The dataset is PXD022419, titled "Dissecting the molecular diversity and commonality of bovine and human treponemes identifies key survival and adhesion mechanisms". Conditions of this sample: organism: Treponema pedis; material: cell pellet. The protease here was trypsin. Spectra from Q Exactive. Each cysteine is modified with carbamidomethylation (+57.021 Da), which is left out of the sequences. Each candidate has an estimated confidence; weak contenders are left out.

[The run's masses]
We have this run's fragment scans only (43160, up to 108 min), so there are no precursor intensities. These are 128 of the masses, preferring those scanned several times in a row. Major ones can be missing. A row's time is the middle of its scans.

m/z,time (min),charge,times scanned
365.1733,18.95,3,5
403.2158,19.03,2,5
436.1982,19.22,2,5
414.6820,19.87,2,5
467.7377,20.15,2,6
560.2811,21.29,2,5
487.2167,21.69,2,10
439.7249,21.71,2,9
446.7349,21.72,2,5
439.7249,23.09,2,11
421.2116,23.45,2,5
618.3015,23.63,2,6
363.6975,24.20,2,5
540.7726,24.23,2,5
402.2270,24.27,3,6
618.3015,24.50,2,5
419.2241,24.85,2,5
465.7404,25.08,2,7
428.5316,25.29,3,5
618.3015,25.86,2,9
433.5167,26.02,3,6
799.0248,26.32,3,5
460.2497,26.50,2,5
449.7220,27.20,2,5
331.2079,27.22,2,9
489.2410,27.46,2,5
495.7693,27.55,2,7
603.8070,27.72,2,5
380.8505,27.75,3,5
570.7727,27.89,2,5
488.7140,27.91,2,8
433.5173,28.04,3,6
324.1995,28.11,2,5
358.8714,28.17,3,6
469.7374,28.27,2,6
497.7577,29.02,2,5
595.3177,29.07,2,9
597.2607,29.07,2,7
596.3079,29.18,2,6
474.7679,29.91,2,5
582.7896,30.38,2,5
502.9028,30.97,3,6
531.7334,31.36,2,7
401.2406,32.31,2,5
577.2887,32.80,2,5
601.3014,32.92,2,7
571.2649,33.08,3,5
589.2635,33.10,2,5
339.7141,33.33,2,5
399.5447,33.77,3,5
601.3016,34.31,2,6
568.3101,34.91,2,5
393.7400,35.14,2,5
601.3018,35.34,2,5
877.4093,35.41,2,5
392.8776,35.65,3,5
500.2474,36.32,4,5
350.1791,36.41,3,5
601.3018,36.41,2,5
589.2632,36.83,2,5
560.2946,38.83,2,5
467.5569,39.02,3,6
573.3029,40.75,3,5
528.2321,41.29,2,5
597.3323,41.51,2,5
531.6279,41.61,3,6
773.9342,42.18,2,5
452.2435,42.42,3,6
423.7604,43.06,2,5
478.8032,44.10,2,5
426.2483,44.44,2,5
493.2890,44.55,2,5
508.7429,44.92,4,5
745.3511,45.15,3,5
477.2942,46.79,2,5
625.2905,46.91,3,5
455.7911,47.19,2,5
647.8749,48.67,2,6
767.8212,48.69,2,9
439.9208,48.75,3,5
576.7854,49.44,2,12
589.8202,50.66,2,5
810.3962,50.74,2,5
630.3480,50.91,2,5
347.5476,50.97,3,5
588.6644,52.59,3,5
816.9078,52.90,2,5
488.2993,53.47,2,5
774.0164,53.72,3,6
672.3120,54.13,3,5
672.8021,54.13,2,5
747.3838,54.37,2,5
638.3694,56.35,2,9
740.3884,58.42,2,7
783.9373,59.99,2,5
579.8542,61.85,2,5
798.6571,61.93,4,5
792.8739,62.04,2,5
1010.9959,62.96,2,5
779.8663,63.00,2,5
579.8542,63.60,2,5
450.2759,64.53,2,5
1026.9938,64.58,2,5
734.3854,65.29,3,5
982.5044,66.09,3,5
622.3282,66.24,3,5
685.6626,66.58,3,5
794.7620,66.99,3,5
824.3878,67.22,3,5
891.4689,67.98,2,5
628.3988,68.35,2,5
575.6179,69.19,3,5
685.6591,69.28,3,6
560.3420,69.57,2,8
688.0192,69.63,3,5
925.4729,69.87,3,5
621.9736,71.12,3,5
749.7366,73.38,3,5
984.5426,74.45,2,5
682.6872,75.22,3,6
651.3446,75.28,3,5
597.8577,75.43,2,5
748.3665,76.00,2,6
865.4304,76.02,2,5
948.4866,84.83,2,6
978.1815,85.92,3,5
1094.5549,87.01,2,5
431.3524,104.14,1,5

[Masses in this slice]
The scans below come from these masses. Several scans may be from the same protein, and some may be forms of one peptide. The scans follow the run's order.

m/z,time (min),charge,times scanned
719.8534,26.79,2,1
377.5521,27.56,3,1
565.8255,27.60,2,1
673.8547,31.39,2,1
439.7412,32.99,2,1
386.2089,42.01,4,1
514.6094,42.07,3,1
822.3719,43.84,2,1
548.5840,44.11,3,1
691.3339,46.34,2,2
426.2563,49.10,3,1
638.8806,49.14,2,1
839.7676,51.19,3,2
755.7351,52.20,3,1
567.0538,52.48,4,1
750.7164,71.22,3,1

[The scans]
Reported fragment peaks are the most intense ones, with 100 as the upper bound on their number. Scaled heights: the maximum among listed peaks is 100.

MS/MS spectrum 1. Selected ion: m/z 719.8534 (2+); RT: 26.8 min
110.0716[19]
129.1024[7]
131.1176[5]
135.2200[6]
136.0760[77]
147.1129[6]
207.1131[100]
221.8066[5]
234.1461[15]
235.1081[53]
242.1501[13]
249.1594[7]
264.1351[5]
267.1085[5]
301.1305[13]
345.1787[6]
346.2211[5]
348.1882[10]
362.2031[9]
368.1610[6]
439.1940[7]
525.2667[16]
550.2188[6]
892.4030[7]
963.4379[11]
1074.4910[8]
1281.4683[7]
Annotation: no assignments
Candidates: unassigned

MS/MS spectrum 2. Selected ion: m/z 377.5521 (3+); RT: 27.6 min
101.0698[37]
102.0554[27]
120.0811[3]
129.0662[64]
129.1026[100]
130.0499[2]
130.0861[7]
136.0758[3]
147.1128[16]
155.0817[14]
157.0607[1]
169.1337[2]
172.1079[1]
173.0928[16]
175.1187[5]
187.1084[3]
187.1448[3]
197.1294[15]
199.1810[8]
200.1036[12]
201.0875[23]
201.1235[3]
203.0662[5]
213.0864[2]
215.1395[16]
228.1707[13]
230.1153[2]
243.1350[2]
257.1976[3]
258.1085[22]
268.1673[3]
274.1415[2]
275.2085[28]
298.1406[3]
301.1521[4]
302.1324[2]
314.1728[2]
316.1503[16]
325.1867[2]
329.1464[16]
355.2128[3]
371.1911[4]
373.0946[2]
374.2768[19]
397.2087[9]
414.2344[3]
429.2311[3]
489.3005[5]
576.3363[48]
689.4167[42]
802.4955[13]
Annotation: 101.0698: a2 | 102.0554: imm E | 129.0662: b2 | 129.1026: y1-18 | 130.0861: y1-17 | 147.1128: y1 | 172.1079: a3 | 173.0928: AE-28 internal | 200.1036: b3 | 201.0875: AE internal | 201.1235: IS internal | 203.0662: SD internal | 215.1395: EI-28 internal | 228.1707: VK internal | 243.1350: EI internal | 257.1976: y2-18 | 258.1085: GAE internal | 275.2085: y2 | 298.1406: ISD-18 internal | 301.1521: a4 | 314.1728: AEI internal | 316.1503: ISD internal | 329.1464: b4 | 371.1911: GAEI internal | 374.2768: y3 | 489.3005: y4 | 576.3363: y5 | 689.4167: y6
Candidates:
1. AGAEIISDVKK: 0.99
From: proton-translocating NAD(P)(+) transhydrogenase (TPE_1738, S5ZNP3, Treponema pedis)

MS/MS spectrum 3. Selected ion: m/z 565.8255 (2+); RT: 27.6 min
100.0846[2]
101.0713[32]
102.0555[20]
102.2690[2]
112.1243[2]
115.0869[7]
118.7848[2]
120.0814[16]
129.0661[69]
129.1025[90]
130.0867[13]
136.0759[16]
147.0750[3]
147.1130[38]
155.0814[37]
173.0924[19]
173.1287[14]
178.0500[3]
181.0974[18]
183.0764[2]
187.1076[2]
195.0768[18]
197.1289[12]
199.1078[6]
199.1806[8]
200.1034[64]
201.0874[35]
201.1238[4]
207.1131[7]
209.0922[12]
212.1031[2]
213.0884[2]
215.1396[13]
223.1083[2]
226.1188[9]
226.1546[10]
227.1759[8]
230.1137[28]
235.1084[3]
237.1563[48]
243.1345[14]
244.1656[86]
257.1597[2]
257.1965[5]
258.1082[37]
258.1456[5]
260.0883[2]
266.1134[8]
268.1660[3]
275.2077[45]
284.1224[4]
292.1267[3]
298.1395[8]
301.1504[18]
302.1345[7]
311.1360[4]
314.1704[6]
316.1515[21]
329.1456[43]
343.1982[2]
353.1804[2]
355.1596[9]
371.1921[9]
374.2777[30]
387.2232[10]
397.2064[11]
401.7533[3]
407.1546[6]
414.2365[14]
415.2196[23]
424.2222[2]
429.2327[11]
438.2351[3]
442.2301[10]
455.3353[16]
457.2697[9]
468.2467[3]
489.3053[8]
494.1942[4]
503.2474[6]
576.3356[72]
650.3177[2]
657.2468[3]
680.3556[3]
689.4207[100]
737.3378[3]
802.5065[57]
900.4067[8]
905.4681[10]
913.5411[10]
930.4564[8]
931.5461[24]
Same neutral mass as scan 2, at another charge and at about the same time. Recurring here: that scan's b3, b4, y1, y2, y3, y4, y5 and y6.
Annotation: 101.0713: a2 | 102.0555: imm E | 129.0661: b2 | 129.1025: y1-18 | 130.0867: y1-17 | 147.1130: y1 | 173.0924: AE-28 internal | 173.1287: IS-28 internal | 183.0764: AE-18 internal | 199.1806: II-28 internal | 200.1034: b3 | 201.0874: AE internal | 201.1238: IS internal | 215.1396: EI-28 internal | 227.1759: II internal | 243.1345: EI internal | 257.1965: y2-18 | 258.1082: GAE internal | 275.2077: y2 | 284.1224: SDV-18 internal | 298.1395: ISD-18 internal | 301.1504: a4 | 302.1345: SDV internal | 311.1360: b4-18 | 314.1704: AEI internal | 316.1515: ISD internal | 329.1456: b4 | 343.1982: DVK internal | 371.1921: GAEI internal | 374.2777: y3 | 401.7533: y7(2+) | 414.2365: a5 | 415.2196: ISDV internal | 424.2222: b5-18 | 429.2327: IISD internal | 442.2301: b5 | 457.2697: y8-18(2+) | 489.3053: y4 | 576.3356: y5 | 689.4207: y6 | 802.5065: y7 | 913.5411: y8-18 | 931.5461: y8
Candidates:
1. AGAEIISDVKK: 0.99
From: proton-translocating NAD(P)(+) transhydrogenase (TPE_1738, S5ZNP3, Treponema pedis)

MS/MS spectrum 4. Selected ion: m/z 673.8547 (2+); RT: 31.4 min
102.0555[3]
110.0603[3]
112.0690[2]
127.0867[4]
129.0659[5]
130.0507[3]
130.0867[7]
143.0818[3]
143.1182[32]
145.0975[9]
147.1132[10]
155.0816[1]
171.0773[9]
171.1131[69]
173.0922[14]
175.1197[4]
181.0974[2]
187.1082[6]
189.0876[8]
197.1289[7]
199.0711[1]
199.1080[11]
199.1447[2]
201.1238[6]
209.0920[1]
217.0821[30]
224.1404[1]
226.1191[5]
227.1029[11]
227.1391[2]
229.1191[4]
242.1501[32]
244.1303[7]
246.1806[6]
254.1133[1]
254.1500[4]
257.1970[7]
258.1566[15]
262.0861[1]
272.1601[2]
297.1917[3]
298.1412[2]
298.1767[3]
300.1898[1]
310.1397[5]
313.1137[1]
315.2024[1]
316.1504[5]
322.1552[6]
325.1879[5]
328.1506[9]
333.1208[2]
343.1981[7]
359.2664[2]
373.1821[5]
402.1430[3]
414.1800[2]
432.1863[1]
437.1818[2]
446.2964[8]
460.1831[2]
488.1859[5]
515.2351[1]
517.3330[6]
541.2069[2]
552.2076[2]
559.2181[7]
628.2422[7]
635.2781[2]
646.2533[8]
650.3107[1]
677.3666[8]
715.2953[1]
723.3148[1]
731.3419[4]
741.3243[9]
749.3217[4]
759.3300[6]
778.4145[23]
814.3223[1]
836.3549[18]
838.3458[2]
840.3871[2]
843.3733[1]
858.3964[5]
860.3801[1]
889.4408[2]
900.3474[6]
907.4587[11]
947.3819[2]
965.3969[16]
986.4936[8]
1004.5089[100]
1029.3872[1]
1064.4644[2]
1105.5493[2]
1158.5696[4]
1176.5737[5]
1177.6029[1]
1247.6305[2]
Annotation: 102.0555: imm E | 130.0867: y1-17 | 143.0818: AA internal | 143.1182: a2 | 145.0975: AT-28 internal | 147.1132: y1 | 155.0816: AT-18 internal | 171.1131: b2 | 173.0922: AT internal | 181.0974: TP-18 internal | 199.1080: TP internal | 201.1238: SL internal | 209.0920: PE-18 internal | 224.1404: b3-18 | 226.1191: AAT-18 internal | 227.1029: PE internal | 242.1501: b3 | 244.1303: AAT internal | 246.1806: y2 | 254.1500: ASL-18 internal | 262.0861: TC internal | 272.1601: ASL internal | 300.1898: SLV internal | 310.1397: TPE-18 internal | 315.2024: a4 | 325.1879: b4-18 | 328.1506: TPE internal | 333.1208: TCA internal | 343.1981: b4 | 359.2664: y3 | 446.2964: y4 | 517.3330: y5 | 559.2181: PETCA internal | 646.2533: PETCAS internal | 677.3666: y6 | 778.4145: y7 | 889.4408: y8-18 | 907.4587: y8 | 986.4936: y9-18 | 1004.5089: y9 | 1105.5493: y10 | 1158.5696: y11-18 | 1247.6305: y12
Candidates:
1. VAATPETCASLVK: 0.99
From: proton-translocating NAD(P)(+) transhydrogenase (TPE_1738, S5ZNP3, Treponema pedis)
Looks chimeric with: TDVESNFDDM[Oxidation]R, charge 2, m/z 672.77; its peaks: 175.1197: y1 | 217.0821: b2 | 316.1504: b3 | 322.1552: y2 | 437.1818: y3 | 552.2076: y4 | 900.3474: y7

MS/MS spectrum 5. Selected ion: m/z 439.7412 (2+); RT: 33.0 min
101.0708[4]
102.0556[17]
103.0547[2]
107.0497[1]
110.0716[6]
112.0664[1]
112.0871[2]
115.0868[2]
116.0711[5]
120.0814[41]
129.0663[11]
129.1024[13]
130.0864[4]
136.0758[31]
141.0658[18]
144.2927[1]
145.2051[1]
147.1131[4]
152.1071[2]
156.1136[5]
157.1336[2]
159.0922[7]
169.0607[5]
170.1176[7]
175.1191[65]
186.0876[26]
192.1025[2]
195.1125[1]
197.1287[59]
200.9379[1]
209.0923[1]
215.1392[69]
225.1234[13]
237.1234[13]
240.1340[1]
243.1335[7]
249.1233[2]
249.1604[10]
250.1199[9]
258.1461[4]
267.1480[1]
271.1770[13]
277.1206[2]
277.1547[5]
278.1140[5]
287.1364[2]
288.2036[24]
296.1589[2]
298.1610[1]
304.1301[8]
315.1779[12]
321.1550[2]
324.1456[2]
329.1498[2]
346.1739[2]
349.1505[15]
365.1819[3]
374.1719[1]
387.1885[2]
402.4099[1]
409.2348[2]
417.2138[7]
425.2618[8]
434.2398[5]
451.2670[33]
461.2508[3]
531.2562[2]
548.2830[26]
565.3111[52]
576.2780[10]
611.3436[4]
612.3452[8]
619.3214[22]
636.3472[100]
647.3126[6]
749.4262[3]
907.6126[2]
Annotation: 102.0556: a1 | 112.0871: imm R-17 | 136.0758: imm Y | 175.1191: y1 | 186.0876: AN internal | 215.1392: a2 | 225.1234: b2-18 | 243.1335: b2 | 249.1604: YI-28 internal | 250.1199: NY-28 internal | 271.1770: y2-17 | 277.1547: YI internal | 278.1140: NY internal | 288.2036: y2 | 296.1589: b3-18 | 349.1505: ANY internal | 434.2398: y3-17 | 451.2670: y3 | 548.2830: y4-17 | 565.3111: y4 | 619.3214: y5-17 | 636.3472: y5 | 749.4262: y6
Candidates:
1. ELANYIR: 0.99
From: Extracellular solute-binding protein (HMPREF9195_01129, A0AA87NQK7, Treponema medium)

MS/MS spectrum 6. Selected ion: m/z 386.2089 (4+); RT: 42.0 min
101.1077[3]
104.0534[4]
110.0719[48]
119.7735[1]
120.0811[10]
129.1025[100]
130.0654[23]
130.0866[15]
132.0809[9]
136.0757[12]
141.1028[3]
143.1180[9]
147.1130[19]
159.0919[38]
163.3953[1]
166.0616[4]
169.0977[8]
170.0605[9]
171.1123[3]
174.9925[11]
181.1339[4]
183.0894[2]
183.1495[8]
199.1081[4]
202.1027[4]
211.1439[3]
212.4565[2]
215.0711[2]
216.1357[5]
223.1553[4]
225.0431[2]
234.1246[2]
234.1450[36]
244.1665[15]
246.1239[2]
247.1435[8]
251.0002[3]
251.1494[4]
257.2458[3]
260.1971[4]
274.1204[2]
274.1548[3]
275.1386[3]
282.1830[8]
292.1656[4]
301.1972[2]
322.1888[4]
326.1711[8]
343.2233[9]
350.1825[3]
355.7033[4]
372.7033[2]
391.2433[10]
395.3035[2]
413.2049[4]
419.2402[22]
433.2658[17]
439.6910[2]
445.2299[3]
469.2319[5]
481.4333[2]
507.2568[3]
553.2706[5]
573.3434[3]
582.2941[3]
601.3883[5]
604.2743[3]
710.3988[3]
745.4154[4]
Annotation: 101.1077: a1 | 110.0719: imm H | 129.1025: y1-18 | 130.0866: y1-17 | 136.0757: imm Y | 147.1130: y1 | 159.0919: imm W | 202.1027: y3-17(2+) | 216.1357: y2-18 | 234.1450: y2 | 274.1548: b2-18 | 275.1386: b2-17 | 282.1830: PAI internal | 292.1656: b2 | 322.1888: AIH internal | 326.1711: PLD internal | 355.7033: b6(2+) | 413.2049: PLDS internal | 419.2402: PAIH internal | 507.2568: y4 | 573.3434: b5 | 604.2743: y5-18 | 710.3988: b6
Candidates:
1. KYPAIHPLDSWSK: 0.99
From: V-type ATP synthase alpha chain (atpA, A0A0B7GVM1, Treponema phagedenis)

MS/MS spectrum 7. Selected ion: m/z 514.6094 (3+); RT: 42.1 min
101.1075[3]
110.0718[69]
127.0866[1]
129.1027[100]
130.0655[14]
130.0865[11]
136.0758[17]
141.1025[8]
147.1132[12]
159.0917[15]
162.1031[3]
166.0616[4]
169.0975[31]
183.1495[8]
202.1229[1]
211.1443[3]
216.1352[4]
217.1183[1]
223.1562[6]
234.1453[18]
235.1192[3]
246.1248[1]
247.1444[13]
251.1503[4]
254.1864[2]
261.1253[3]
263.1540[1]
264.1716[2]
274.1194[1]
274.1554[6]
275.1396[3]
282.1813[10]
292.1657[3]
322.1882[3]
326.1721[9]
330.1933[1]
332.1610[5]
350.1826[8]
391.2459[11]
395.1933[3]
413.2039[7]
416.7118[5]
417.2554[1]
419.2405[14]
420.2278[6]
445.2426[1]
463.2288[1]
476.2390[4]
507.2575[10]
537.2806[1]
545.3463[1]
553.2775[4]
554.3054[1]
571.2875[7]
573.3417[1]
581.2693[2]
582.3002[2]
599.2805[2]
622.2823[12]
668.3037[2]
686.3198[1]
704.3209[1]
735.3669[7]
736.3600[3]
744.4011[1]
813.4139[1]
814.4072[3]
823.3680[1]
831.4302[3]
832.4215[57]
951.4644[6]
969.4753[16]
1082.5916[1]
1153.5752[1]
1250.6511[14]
Same neutral mass as scan 6, at another charge and at about the same time. The peaks in common include that scan's b2, b5, y1, y2 and y4.
Annotation: 101.1075: a1 | 110.0718: imm H | 129.1027: y1-18 | 130.0865: y1-17 | 136.0758: imm Y | 141.1025: PA-28 internal | 147.1132: y1 | 159.0917: imm W | 169.0975: PA internal | 183.1495: PL-28 internal | 211.1443: PL internal | 216.1352: y2-18 | 217.1183: y2-17 | 223.1562: IH-28 internal | 234.1453: y2 | 235.1192: HP internal | 246.1248: SW-28 internal | 251.1503: IH internal | 261.1253: YP internal | 264.1716: a2 | 274.1194: SW internal | 274.1554: b2-18 | 275.1396: b2-17 | 282.1813: PAI internal | 292.1657: b2 | 322.1882: AIH internal | 326.1721: PLD internal | 332.1610: YPA internal | 413.2039: PLDS internal | 416.7118: y7(2+) | 419.2405: PAIH internal | 420.2278: y3 | 445.2426: YPAI internal | 463.2288: HPLD internal | 476.2390: y8-18(2+) | 507.2575: y4 | 545.3463: a5 | 573.3417: b5 | 599.2805: PLDSW internal | 622.2823: y5 | 686.3198: PLDSWS internal | 735.3669: y6 | 814.4072: y7-18 | 832.4215: y7 | 951.4644: y8-18 | 969.4753: y8 | 1250.6511: y11
Candidates:
1. KYPAIHPLDSWSK: 0.99
From: V-type ATP synthase alpha chain (atpA, A0A0B7GVM1, Treponema phagedenis)

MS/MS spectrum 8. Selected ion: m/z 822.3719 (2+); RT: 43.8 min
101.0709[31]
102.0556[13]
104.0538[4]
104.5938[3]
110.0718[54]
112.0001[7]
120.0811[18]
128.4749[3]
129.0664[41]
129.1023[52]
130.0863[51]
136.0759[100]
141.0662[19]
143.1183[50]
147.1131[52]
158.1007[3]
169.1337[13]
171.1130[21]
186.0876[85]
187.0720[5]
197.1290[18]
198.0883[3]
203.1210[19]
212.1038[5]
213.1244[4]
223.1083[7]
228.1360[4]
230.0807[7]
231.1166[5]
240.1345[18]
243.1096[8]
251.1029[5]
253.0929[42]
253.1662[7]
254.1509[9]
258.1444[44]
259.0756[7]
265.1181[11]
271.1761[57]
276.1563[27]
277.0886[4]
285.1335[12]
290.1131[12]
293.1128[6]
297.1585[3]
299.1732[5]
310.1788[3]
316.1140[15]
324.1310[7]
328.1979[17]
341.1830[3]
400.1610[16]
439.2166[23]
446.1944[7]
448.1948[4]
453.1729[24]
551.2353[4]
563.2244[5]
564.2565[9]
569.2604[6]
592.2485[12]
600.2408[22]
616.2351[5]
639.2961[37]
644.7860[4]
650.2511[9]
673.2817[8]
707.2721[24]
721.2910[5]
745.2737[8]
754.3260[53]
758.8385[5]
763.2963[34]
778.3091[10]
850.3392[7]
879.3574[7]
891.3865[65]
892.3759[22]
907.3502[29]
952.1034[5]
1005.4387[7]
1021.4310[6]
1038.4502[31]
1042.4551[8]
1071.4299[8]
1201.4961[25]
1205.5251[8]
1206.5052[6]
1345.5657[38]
Annotation: 101.0709: a2 | 102.0556: imm E | 110.0718: imm H | 120.0811: imm F | 129.0664: b2 | 129.1023: y1-18 | 130.0863: y1-17 | 136.0759: imm Y | 143.1183: GL-28 internal | 147.1131: y1 | 171.1130: GL internal | 186.0876: b3 | 187.0720: DA internal | 223.1083: SY-28 internal | 228.1360: GLG internal | 251.1029: SY internal | 253.0929: HD internal | 258.1444: y2-18 | 265.1181: EY-28 internal | 271.1761: a4 | 276.1563: y2 | 285.1335: FH internal | 293.1128: EY internal | 299.1732: b4 | 316.1140: DAE internal | 324.1310: HDA internal | 400.1610: FHD internal | 439.2166: y3 | 446.1944: y7(2+) | 448.1948: YFH internal | 453.1729: HDAE internal | 551.2353: y4-17 | 563.2244: YFHD internal | 592.2485: y9-18(2+) | 639.2961: y5 | 644.7860: y10(2+) | 673.2817: y11(2+) | 754.3260: y6 | 891.3865: y7 | 1005.4387: b10 | 1021.4310: y8-17 | 1038.4502: y8 | 1201.4961: y9 | 1205.5251: b12 | 1345.5657: y11
Candidates:
1. GAGLGSYFHDAEYEK: 0.99
From: proton-translocating NAD(P)(+) transhydrogenase (TPE_1738, S5ZNP3, Treponema pedis)

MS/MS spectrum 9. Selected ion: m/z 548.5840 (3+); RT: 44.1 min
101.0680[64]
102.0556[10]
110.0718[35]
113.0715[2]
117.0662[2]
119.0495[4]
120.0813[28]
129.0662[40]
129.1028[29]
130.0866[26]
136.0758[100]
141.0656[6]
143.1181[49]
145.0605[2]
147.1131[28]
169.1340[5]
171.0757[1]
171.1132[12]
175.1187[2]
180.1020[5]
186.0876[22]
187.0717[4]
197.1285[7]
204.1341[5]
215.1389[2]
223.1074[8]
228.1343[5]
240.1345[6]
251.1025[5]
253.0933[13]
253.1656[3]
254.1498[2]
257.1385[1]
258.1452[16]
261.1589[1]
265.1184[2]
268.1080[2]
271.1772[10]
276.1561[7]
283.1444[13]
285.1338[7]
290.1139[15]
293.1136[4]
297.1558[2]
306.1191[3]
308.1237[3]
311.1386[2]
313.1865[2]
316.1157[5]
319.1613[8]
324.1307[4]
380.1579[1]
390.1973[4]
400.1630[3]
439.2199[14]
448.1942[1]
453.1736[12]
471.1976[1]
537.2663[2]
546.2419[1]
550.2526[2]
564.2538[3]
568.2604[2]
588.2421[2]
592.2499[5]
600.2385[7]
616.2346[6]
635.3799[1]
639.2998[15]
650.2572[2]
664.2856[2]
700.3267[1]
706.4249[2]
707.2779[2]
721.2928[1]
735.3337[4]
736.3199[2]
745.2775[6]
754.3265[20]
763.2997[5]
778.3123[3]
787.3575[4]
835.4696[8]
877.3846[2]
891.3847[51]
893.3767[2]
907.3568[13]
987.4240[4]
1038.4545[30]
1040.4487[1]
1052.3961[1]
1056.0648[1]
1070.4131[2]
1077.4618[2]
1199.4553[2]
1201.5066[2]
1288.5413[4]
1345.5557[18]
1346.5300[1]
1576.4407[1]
Same neutral mass as scan 8, in a different charge state and at about the same time. Recurring here: scan 8's b3, y1, y2, y3, y5, y6, y7 and y8.
Annotation: 102.0556: imm E | 110.0718: imm H | 117.0662: GS-28 internal | 120.0813: imm F | 129.0662: b2 | 129.1028: y1-18 | 130.0866: y1-17 | 136.0758: imm Y | 143.1181: GL-28 internal | 145.0605: GS internal | 147.1131: y1 | 171.1132: GL internal | 186.0876: b3 | 187.0717: DA internal | 223.1074: SY-28 internal | 228.1343: GLG internal | 251.1025: SY internal | 253.0933: HD internal | 257.1385: FH-28 internal | 258.1452: y2-18 | 265.1184: EY-28 internal | 276.1561: y2 | 283.1444: YF-28 internal | 285.1338: FH internal | 290.1139: GSY-18 internal | 293.1136: EY internal | 308.1237: GSY internal | 311.1386: YF internal | 316.1157: DAE internal | 324.1307: HDA internal | 400.1630: FHD internal | 439.2199: y3 | 453.1736: HDAE internal | 471.1976: FHDA internal | 550.2526: y4-18 | 568.2604: y4 | 639.2998: y5 | 664.2856: y11-18(2+) | 736.3199: y6-18 | 754.3265: y6 | 891.3847: y7 | 1038.4545: y8 | 1288.5413: y10
Candidates:
1. GAGLGSYFHDAEYEK: 0.99
From: proton-translocating NAD(P)(+) transhydrogenase (TPE_1738, S5ZNP3, Treponema pedis)

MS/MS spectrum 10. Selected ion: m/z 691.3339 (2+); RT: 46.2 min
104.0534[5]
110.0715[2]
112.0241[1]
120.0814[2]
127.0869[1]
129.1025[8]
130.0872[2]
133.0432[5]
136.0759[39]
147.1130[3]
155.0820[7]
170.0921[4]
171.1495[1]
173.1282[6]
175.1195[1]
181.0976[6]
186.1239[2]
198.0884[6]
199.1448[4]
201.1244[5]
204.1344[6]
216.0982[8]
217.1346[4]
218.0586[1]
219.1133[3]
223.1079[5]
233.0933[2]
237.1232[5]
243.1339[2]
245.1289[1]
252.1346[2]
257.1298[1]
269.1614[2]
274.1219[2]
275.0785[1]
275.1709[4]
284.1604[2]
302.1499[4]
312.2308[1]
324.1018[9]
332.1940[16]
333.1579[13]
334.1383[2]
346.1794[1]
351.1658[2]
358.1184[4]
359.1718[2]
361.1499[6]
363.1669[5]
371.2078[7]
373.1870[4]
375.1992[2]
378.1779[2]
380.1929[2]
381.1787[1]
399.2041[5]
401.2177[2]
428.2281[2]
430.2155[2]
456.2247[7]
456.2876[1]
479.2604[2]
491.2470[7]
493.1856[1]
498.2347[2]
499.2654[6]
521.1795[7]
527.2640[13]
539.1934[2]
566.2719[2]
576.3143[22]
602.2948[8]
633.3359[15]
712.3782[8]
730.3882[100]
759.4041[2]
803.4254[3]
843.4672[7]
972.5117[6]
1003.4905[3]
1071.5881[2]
Annotation: 120.0814: imm F | 127.0869: PG-28 internal | 129.1025: y1-18 | 130.0872: y1-17 | 133.0432: imm C(cam) | 136.0759: imm Y | 147.1130: y1 | 155.0820: PG internal | 186.1239: y2-18 | 198.0884: b3-18 | 204.1344: y2 | 216.0982: b3 | 217.1346: PF-28 internal | 245.1289: PF internal | 252.1346: PGP internal | 274.1219: CI internal | 275.1709: y3 | 302.1499: GPF internal | 324.1018: YC internal | 332.1940: y4 | 333.1579: FGAG internal | 359.1718: GPFG internal | 361.1499: b4-18 | 373.1870: PFGA internal | 399.2041: PGPF internal | 456.2247: PGPFG internal | 479.2604: y5 | 521.1795: b5-18 | 527.2640: PGPFGA internal | 539.1934: b5 | 576.3143: y6 | 633.3359: y7 | 730.3882: y8 | 843.4672: y9
Candidates:
1. GGTYCIPGPFGAGK: 0.99
From: V-type ATP synthase alpha chain (atpA, A0A0B7GVM1, Treponema phagedenis)

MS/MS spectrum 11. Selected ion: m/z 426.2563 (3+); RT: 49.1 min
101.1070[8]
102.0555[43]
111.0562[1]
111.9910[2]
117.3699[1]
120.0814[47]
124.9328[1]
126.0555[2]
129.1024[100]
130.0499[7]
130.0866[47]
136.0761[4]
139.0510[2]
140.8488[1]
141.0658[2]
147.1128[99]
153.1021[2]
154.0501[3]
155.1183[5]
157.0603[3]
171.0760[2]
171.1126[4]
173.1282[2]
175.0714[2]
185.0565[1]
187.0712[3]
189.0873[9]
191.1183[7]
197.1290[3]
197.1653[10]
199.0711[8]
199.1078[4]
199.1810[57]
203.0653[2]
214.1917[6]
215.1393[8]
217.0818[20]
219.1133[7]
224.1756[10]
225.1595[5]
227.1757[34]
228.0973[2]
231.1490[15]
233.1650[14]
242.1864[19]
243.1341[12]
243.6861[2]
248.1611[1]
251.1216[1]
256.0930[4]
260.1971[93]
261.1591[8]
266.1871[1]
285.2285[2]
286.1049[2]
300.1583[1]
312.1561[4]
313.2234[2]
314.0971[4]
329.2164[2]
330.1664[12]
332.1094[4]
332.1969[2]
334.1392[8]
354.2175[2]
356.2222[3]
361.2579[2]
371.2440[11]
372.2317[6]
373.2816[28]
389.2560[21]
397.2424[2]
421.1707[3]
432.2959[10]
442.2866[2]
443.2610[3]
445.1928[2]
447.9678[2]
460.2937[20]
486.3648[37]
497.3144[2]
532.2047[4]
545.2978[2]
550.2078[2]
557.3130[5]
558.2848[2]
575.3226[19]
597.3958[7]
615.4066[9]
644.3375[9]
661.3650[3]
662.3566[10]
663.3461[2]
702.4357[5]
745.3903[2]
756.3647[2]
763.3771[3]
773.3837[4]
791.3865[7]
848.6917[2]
Annotation: 101.1070: a1 | 102.0555: imm E | 120.0814: imm F | 129.1024: y1-18 | 130.0866: y1-17 | 147.1128: y1 | 175.0714: DS-28 internal | 185.0565: DS-18 internal | 187.0712: AD internal | 189.0873: SE-28 internal | 191.1183: FA-28 internal | 199.0711: SE-18 internal | 199.1810: LI-28 internal | 203.0653: DS internal | 214.1917: a2 | 215.1393: EL-28 internal | 217.0818: SE internal | 219.1133: FA internal | 224.1756: b2-18 | 225.1595: b2-17 | 227.1757: LI internal | 233.1650: LF-28 internal | 242.1864: b2 | 243.1341: EL internal | 243.6861: y4(2+) | 260.1971: y2 | 261.1591: LF internal | 312.1561: SEL-18 internal | 314.0971: DSE-18 internal | 330.1664: SEL internal | 332.1094: DSE internal | 332.1969: LFA internal | 334.1392: FAD internal | 361.2579: a3 | 371.2440: b3-18 | 372.2317: b3-17 | 373.2816: y3 | 389.2560: b3 | 421.1707: FADS internal | 432.2959: a4 | 442.2866: b4-18 | 443.2610: b4-17 | 445.1928: DSEL internal | 460.2937: b4 | 486.3648: y4 | 557.3130: b5-18 | 558.2848: b5-17 | 575.3226: b5 | 597.3958: y5-18 | 615.4066: y5 | 644.3375: b6-18 | 662.3566: b6 | 702.4357: y6 | 773.3837: b7-18 | 791.3865: b7
Candidates:
1. KLFADSELILK: 0.99
From: proton-translocating NAD(P)(+) transhydrogenase (TPE_1738, S5ZNP3, Treponema pedis)

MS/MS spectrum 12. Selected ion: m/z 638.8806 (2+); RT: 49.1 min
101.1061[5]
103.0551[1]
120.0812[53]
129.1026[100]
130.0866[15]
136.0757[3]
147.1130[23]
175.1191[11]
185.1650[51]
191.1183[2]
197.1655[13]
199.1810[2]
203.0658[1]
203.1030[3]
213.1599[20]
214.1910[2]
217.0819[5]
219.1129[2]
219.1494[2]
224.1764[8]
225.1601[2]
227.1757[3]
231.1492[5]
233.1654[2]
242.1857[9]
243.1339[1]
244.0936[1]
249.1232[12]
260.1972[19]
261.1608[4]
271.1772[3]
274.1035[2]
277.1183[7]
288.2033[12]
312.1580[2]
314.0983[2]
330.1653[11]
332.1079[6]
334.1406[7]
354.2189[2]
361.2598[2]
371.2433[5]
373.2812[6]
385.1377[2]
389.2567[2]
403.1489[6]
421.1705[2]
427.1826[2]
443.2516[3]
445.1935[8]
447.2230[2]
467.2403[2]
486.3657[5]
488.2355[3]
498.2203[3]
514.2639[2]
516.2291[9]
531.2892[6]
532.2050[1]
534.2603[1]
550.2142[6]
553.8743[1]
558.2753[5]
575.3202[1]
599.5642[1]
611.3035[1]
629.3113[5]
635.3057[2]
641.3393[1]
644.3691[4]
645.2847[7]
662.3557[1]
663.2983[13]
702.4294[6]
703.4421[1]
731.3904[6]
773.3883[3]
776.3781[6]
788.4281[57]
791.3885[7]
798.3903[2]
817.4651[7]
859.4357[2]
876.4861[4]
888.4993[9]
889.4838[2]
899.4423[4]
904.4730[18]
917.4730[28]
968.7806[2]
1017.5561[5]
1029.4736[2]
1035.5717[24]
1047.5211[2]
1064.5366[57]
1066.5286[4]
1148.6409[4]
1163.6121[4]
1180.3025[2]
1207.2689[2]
The same neutral mass as scan 11, at another charge and at about the same time. The peaks in common include scan 11's b5, b6, b7, y1, y2, y3, y4 and y6.
Annotation: 101.1061: a1 | 120.0812: imm F | 129.1026: y1-18 | 130.0866: y1-17 | 147.1130: y1 | 214.1910: a2 | 224.1764: b2-18 | 225.1601: b2-17 | 242.1857: b2 | 260.1972: y2 | 274.1035: ADS internal | 314.0983: DSE-18 internal | 330.1653: SEL internal | 332.1079: DSE internal | 334.1406: FAD internal | 361.2598: a3 | 371.2433: b3-18 | 373.2812: y3 | 389.2567: b3 | 403.1489: ADSE internal | 421.1705: FADS internal | 443.2516: SELI internal | 445.1935: DSEL internal | 447.2230: LFAD internal | 486.3657: y4 | 575.3202: b5 | 662.3557: b6 | 702.4294: y6 | 773.3883: b7-18 | 791.3885: b7 | 817.4651: y7 | 876.4861: a8 | 888.4993: y8 | 904.4730: b8 | 1017.5561: b9 | 1035.5717: y9 | 1148.6409: y10
Candidates:
1. KLFADSELILK: 0.99
From: proton-translocating NAD(P)(+) transhydrogenase (TPE_1738, S5ZNP3, Treponema pedis)
Looks chimeric with: IVFEGSLNELR, charge 2, m/z 638.85; its peaks: 175.1191: y1 | 213.1599: b2 | 288.2033: y2 | 531.2892: y4 | 644.3691: y5 | 788.4281: y7 | 917.4730: y8 | 1064.5366: y9 | 1163.6121: y10

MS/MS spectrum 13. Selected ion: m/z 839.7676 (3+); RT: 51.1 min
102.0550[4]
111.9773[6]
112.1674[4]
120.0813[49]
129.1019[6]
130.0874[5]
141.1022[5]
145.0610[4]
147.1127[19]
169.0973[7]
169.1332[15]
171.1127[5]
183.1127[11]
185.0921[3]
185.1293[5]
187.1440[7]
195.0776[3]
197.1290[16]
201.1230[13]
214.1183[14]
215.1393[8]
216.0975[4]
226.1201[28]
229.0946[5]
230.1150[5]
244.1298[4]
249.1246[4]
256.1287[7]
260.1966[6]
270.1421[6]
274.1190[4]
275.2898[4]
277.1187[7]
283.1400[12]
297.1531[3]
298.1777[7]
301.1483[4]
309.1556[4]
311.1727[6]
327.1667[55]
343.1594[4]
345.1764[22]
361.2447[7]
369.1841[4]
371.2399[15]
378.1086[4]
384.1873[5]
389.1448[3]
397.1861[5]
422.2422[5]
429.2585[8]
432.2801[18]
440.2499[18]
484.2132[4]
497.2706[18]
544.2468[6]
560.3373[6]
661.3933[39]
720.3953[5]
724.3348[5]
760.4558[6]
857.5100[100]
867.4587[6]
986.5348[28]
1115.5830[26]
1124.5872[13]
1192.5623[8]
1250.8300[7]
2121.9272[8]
Annotation: 102.0550: imm E | 120.0813: imm F | 129.1019: y1-18 | 130.0874: y1-17 | 141.1022: PA-28 internal | 145.0610: b2 | 147.1127: y1 | 169.0973: PA internal | 169.1332: PV-28 internal | 171.1127: IG internal | 183.1127: VT-18 internal | 185.0921: SP internal | 187.1440: TI-28 internal | 197.1290: PV internal | 201.1230: VT internal | 215.1393: TI internal | 216.0975: GGT internal | 226.1201: b3-18 | 229.0946: GGN internal | 230.1150: TQ internal | 244.1298: b3 | 249.1246: FE-28 internal | 256.1287: SPA internal | 260.1966: y2 | 277.1187: FE internal | 283.1400: PAGG internal | 298.1777: PVT internal | 301.1483: TQA internal | 327.1667: b4-18 | 345.1764: b4 | 361.2447: y3 | 429.2585: y8(2+) | 432.2801: y4 | 440.2499: b5-18 | 497.2706: b6-18 | 544.2468: PAGGNF internal | 560.3373: y5 | 661.3933: y6 | 760.4558: y7 | 857.5100: y8 | 1115.5830: y10
Candidates:
1. GSVTIGGTVSPAGGNFEEPVTQATLK: 0.99
From: V-type ATP synthase alpha chain (atpA, A0A0B7GVM1, Treponema phagedenis)

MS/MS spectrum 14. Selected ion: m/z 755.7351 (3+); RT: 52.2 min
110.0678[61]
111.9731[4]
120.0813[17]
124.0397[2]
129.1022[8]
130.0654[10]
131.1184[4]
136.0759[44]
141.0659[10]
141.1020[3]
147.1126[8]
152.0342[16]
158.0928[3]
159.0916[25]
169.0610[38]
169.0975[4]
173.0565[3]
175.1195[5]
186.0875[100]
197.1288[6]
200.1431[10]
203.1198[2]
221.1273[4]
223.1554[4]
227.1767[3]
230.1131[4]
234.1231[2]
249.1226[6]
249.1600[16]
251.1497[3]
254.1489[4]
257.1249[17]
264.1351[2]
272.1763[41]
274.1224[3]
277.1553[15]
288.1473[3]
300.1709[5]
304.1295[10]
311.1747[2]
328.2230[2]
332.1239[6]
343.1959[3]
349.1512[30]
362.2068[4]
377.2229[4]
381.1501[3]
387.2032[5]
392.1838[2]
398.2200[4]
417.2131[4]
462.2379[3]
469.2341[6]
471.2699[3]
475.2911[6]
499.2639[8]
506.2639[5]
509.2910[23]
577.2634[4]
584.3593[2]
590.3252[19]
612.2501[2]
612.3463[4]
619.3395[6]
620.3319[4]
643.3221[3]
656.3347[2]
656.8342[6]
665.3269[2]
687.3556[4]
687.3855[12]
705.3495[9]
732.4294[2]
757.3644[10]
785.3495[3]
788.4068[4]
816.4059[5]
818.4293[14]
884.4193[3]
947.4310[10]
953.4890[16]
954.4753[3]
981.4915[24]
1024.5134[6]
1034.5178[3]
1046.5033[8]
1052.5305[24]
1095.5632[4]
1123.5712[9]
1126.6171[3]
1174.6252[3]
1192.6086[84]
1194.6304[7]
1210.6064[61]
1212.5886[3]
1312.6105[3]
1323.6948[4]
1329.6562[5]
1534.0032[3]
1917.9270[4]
Annotation: 120.0813: imm F | 129.1022: y1-18 | 136.0759: imm Y | 147.1126: y1 | 158.0928: a2 | 169.0610: b2-17 | 186.0875: b2 | 328.2230: LIT internal | 332.1239: b3-17 | 349.1512: b3 | 362.2068: ITF internal | 377.2229: y3 | 381.1501: NHE internal | 398.2200: FIH internal | 462.2379: b4 | 475.2911: LITF internal | 499.2639: TFIH internal | 506.2639: y4 | 643.3221: y5 | 656.3347: y12-18(2+) | 656.8342: y12-17(2+) | 757.3644: y6 | 953.4890: y8 | 1024.5134: y9 | 1095.5632: y10 | 1192.6086: y11 | 1329.6562: y12
Candidates:
1. GQYLITFIHPAAPVNHEMVK: 0.99
From: proton-translocating NAD(P)(+) transhydrogenase (TPE_1738, S5ZNP3, Treponema pedis)
Looks chimeric with: WLSAAYIDASTGVR, charge 2, m/z 755.39; its peaks: 175.1195: y1 | 300.1709: b2 | 387.2032: b3 | 590.3252: y6 | 705.3495: y7 | 1052.5305: y10 | 1123.5712: y11 | 1210.6064: y12 | 1323.6948: y13

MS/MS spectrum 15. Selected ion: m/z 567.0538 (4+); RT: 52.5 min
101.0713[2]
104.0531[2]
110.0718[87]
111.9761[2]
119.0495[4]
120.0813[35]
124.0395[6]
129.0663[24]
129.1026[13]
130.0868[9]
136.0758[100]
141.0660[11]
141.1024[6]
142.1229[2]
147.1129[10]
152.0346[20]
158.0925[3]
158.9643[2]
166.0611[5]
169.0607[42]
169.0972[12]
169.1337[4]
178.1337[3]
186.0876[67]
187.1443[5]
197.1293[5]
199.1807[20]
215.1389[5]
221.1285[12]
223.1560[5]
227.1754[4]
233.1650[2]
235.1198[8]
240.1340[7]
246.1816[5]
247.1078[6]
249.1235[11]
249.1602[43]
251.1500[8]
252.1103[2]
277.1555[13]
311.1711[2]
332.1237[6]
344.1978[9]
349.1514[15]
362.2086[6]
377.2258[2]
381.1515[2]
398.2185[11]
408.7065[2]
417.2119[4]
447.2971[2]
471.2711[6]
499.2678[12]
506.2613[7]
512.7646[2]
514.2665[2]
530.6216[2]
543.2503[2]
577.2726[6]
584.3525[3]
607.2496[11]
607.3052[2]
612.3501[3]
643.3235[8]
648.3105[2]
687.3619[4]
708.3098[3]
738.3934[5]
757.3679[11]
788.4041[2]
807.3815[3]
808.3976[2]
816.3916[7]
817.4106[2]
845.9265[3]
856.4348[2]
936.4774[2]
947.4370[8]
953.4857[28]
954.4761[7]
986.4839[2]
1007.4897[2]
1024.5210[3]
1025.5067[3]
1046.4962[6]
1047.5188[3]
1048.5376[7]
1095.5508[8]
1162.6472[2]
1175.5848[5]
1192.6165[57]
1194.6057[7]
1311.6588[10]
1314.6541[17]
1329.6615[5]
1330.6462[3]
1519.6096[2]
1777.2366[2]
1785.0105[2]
The same neutral mass as scan 14, in a different charge state and at about the same time. Shared peaks include that scan's y4, y5, y6, y8, y9, y10, y11 and y12.
Annotation: 101.0713: imm Q | 104.0531: imm M | 110.0718: imm H | 120.0813: imm F | 129.1026: y1-18 | 130.0868: y1-17 | 136.0758: imm Y | 141.1024: PA-28 internal | 147.1129: y1 | 158.0925: a2 | 169.0607: b2-17 | 169.0972: PA internal | 169.1337: PV-28 internal | 186.0876: b2 | 187.1443: IT-28 internal | 197.1293: PV internal | 199.1807: LI-28 internal | 215.1389: IT internal | 221.1285: TF-28 internal | 223.1560: IH-28 internal | 227.1754: LI internal | 235.1198: HP internal | 240.1340: PAA internal | 246.1816: y2 | 249.1235: TF internal | 249.1602: YL-28 internal | 251.1500: IH internal | 252.1103: NH internal | 277.1555: YL internal | 311.1711: PVN internal | 332.1237: b3-17 | 344.1978: ITF-18 internal | 349.1514: b3 | 362.2086: ITF internal | 377.2258: y3 | 381.1515: NHE internal | 398.2185: FIH internal | 499.2678: TFIH internal | 506.2613: y4 | 512.7646: y9(2+) | 530.6216: y14(3+) | 577.2726: PVNHE internal | 643.3235: y5 | 708.3098: PVNHEM internal | 757.3679: y6 | 856.4348: y7 | 953.4857: y8 | 1007.4897: y9-17 | 1024.5210: y9 | 1095.5508: y10 | 1175.5848: y11-17 | 1192.6165: y11 | 1311.6588: y12-18 | 1329.6615: y12
Candidates:
1. GQYLITFIHPAAPVNHEMVK: 0.99
From: proton-translocating NAD(P)(+) transhydrogenase (TPE_1738, S5ZNP3, Treponema pedis)

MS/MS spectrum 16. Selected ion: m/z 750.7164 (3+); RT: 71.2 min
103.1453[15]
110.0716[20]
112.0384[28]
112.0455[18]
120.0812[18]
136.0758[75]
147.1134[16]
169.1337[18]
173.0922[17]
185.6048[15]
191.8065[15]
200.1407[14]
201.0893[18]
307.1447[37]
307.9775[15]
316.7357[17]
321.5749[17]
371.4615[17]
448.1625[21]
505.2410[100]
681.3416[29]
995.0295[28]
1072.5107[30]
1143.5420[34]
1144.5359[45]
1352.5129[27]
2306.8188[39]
Annotation: 110.0716: imm H | 136.0758: imm Y | 147.1134: y1 | 173.0922: a2 | 201.0893: b2 | 307.1447: y2 | 505.2410: y4 | 681.3416: b6 | 1072.5107: b9 | 1143.5420: b10 | 1144.5359: b10+i
Candidates:
1. AEMLVHYVEALVNIYPTCK: 0.90
From: DUF4261 domain-containing protein (TPE_1322, S5ZMI9, Treponema pedis)

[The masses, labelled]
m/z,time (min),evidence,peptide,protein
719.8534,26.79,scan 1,unassigned,-
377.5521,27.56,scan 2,AGAEIISDVKK,proton-translocating NAD(P)(+) transhydrogenase (S5ZNP3)
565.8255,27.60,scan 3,AGAEIISDVKK,proton-translocating NAD(P)(+) transhydrogenase (S5ZNP3)
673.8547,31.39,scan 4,VAATPETCASLVK,proton-translocating NAD(P)(+) transhydrogenase (S5ZNP3)
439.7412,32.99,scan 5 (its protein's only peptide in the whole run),ELANYIR,Extracellular solute-binding protein (A0AA87NQK7) (rests on one peptide)
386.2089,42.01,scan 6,KYPAIHPLDSWSK,atpA
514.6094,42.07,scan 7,KYPAIHPLDSWSK,atpA
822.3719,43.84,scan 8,GAGLGSYFHDAEYEK,proton-translocating NAD(P)(+) transhydrogenase (S5ZNP3)
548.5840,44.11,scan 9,GAGLGSYFHDAEYEK,proton-translocating NAD(P)(+) transhydrogenase (S5ZNP3)
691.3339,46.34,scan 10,GGTYCIPGPFGAGK,atpA
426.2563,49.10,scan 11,KLFADSELILK,proton-translocating NAD(P)(+) transhydrogenase (S5ZNP3)
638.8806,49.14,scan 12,KLFADSELILK,proton-translocating NAD(P)(+) transhydrogenase (S5ZNP3)
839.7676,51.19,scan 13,GSVTIGGTVSPAGGNFEEPVTQATLK,atpA
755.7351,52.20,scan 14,GQYLITFIHPAAPVNHEMVK,proton-translocating NAD(P)(+) transhydrogenase (S5ZNP3)
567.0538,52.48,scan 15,GQYLITFIHPAAPVNHEMVK,proton-translocating NAD(P)(+) transhydrogenase (S5ZNP3)
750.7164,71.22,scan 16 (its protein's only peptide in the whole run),AEMLVHYVEALVNIYPTCK,DUF4261 domain-containing protein (S5ZMI9) (rests on one peptide)

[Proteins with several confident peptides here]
- Scans 2, 3, 4, 8, 9, 11, 12, 14 and 15: 5 peptides of proton-translocating NAD(P)(+) transhydrogenase (TPE_1738, S5ZNP3, Treponema pedis). These scans cover residues 7-19, 29-64 and 85-104 of its 376 residues.
- Scans 6, 7, 10 and 13: 3 peptides of V-type ATP synthase alpha chain (atpA, A0A0B7GVM1, Treponema phagedenis). These scans cover residues 232-245, 387-412 and 429-441 of its 591 residues.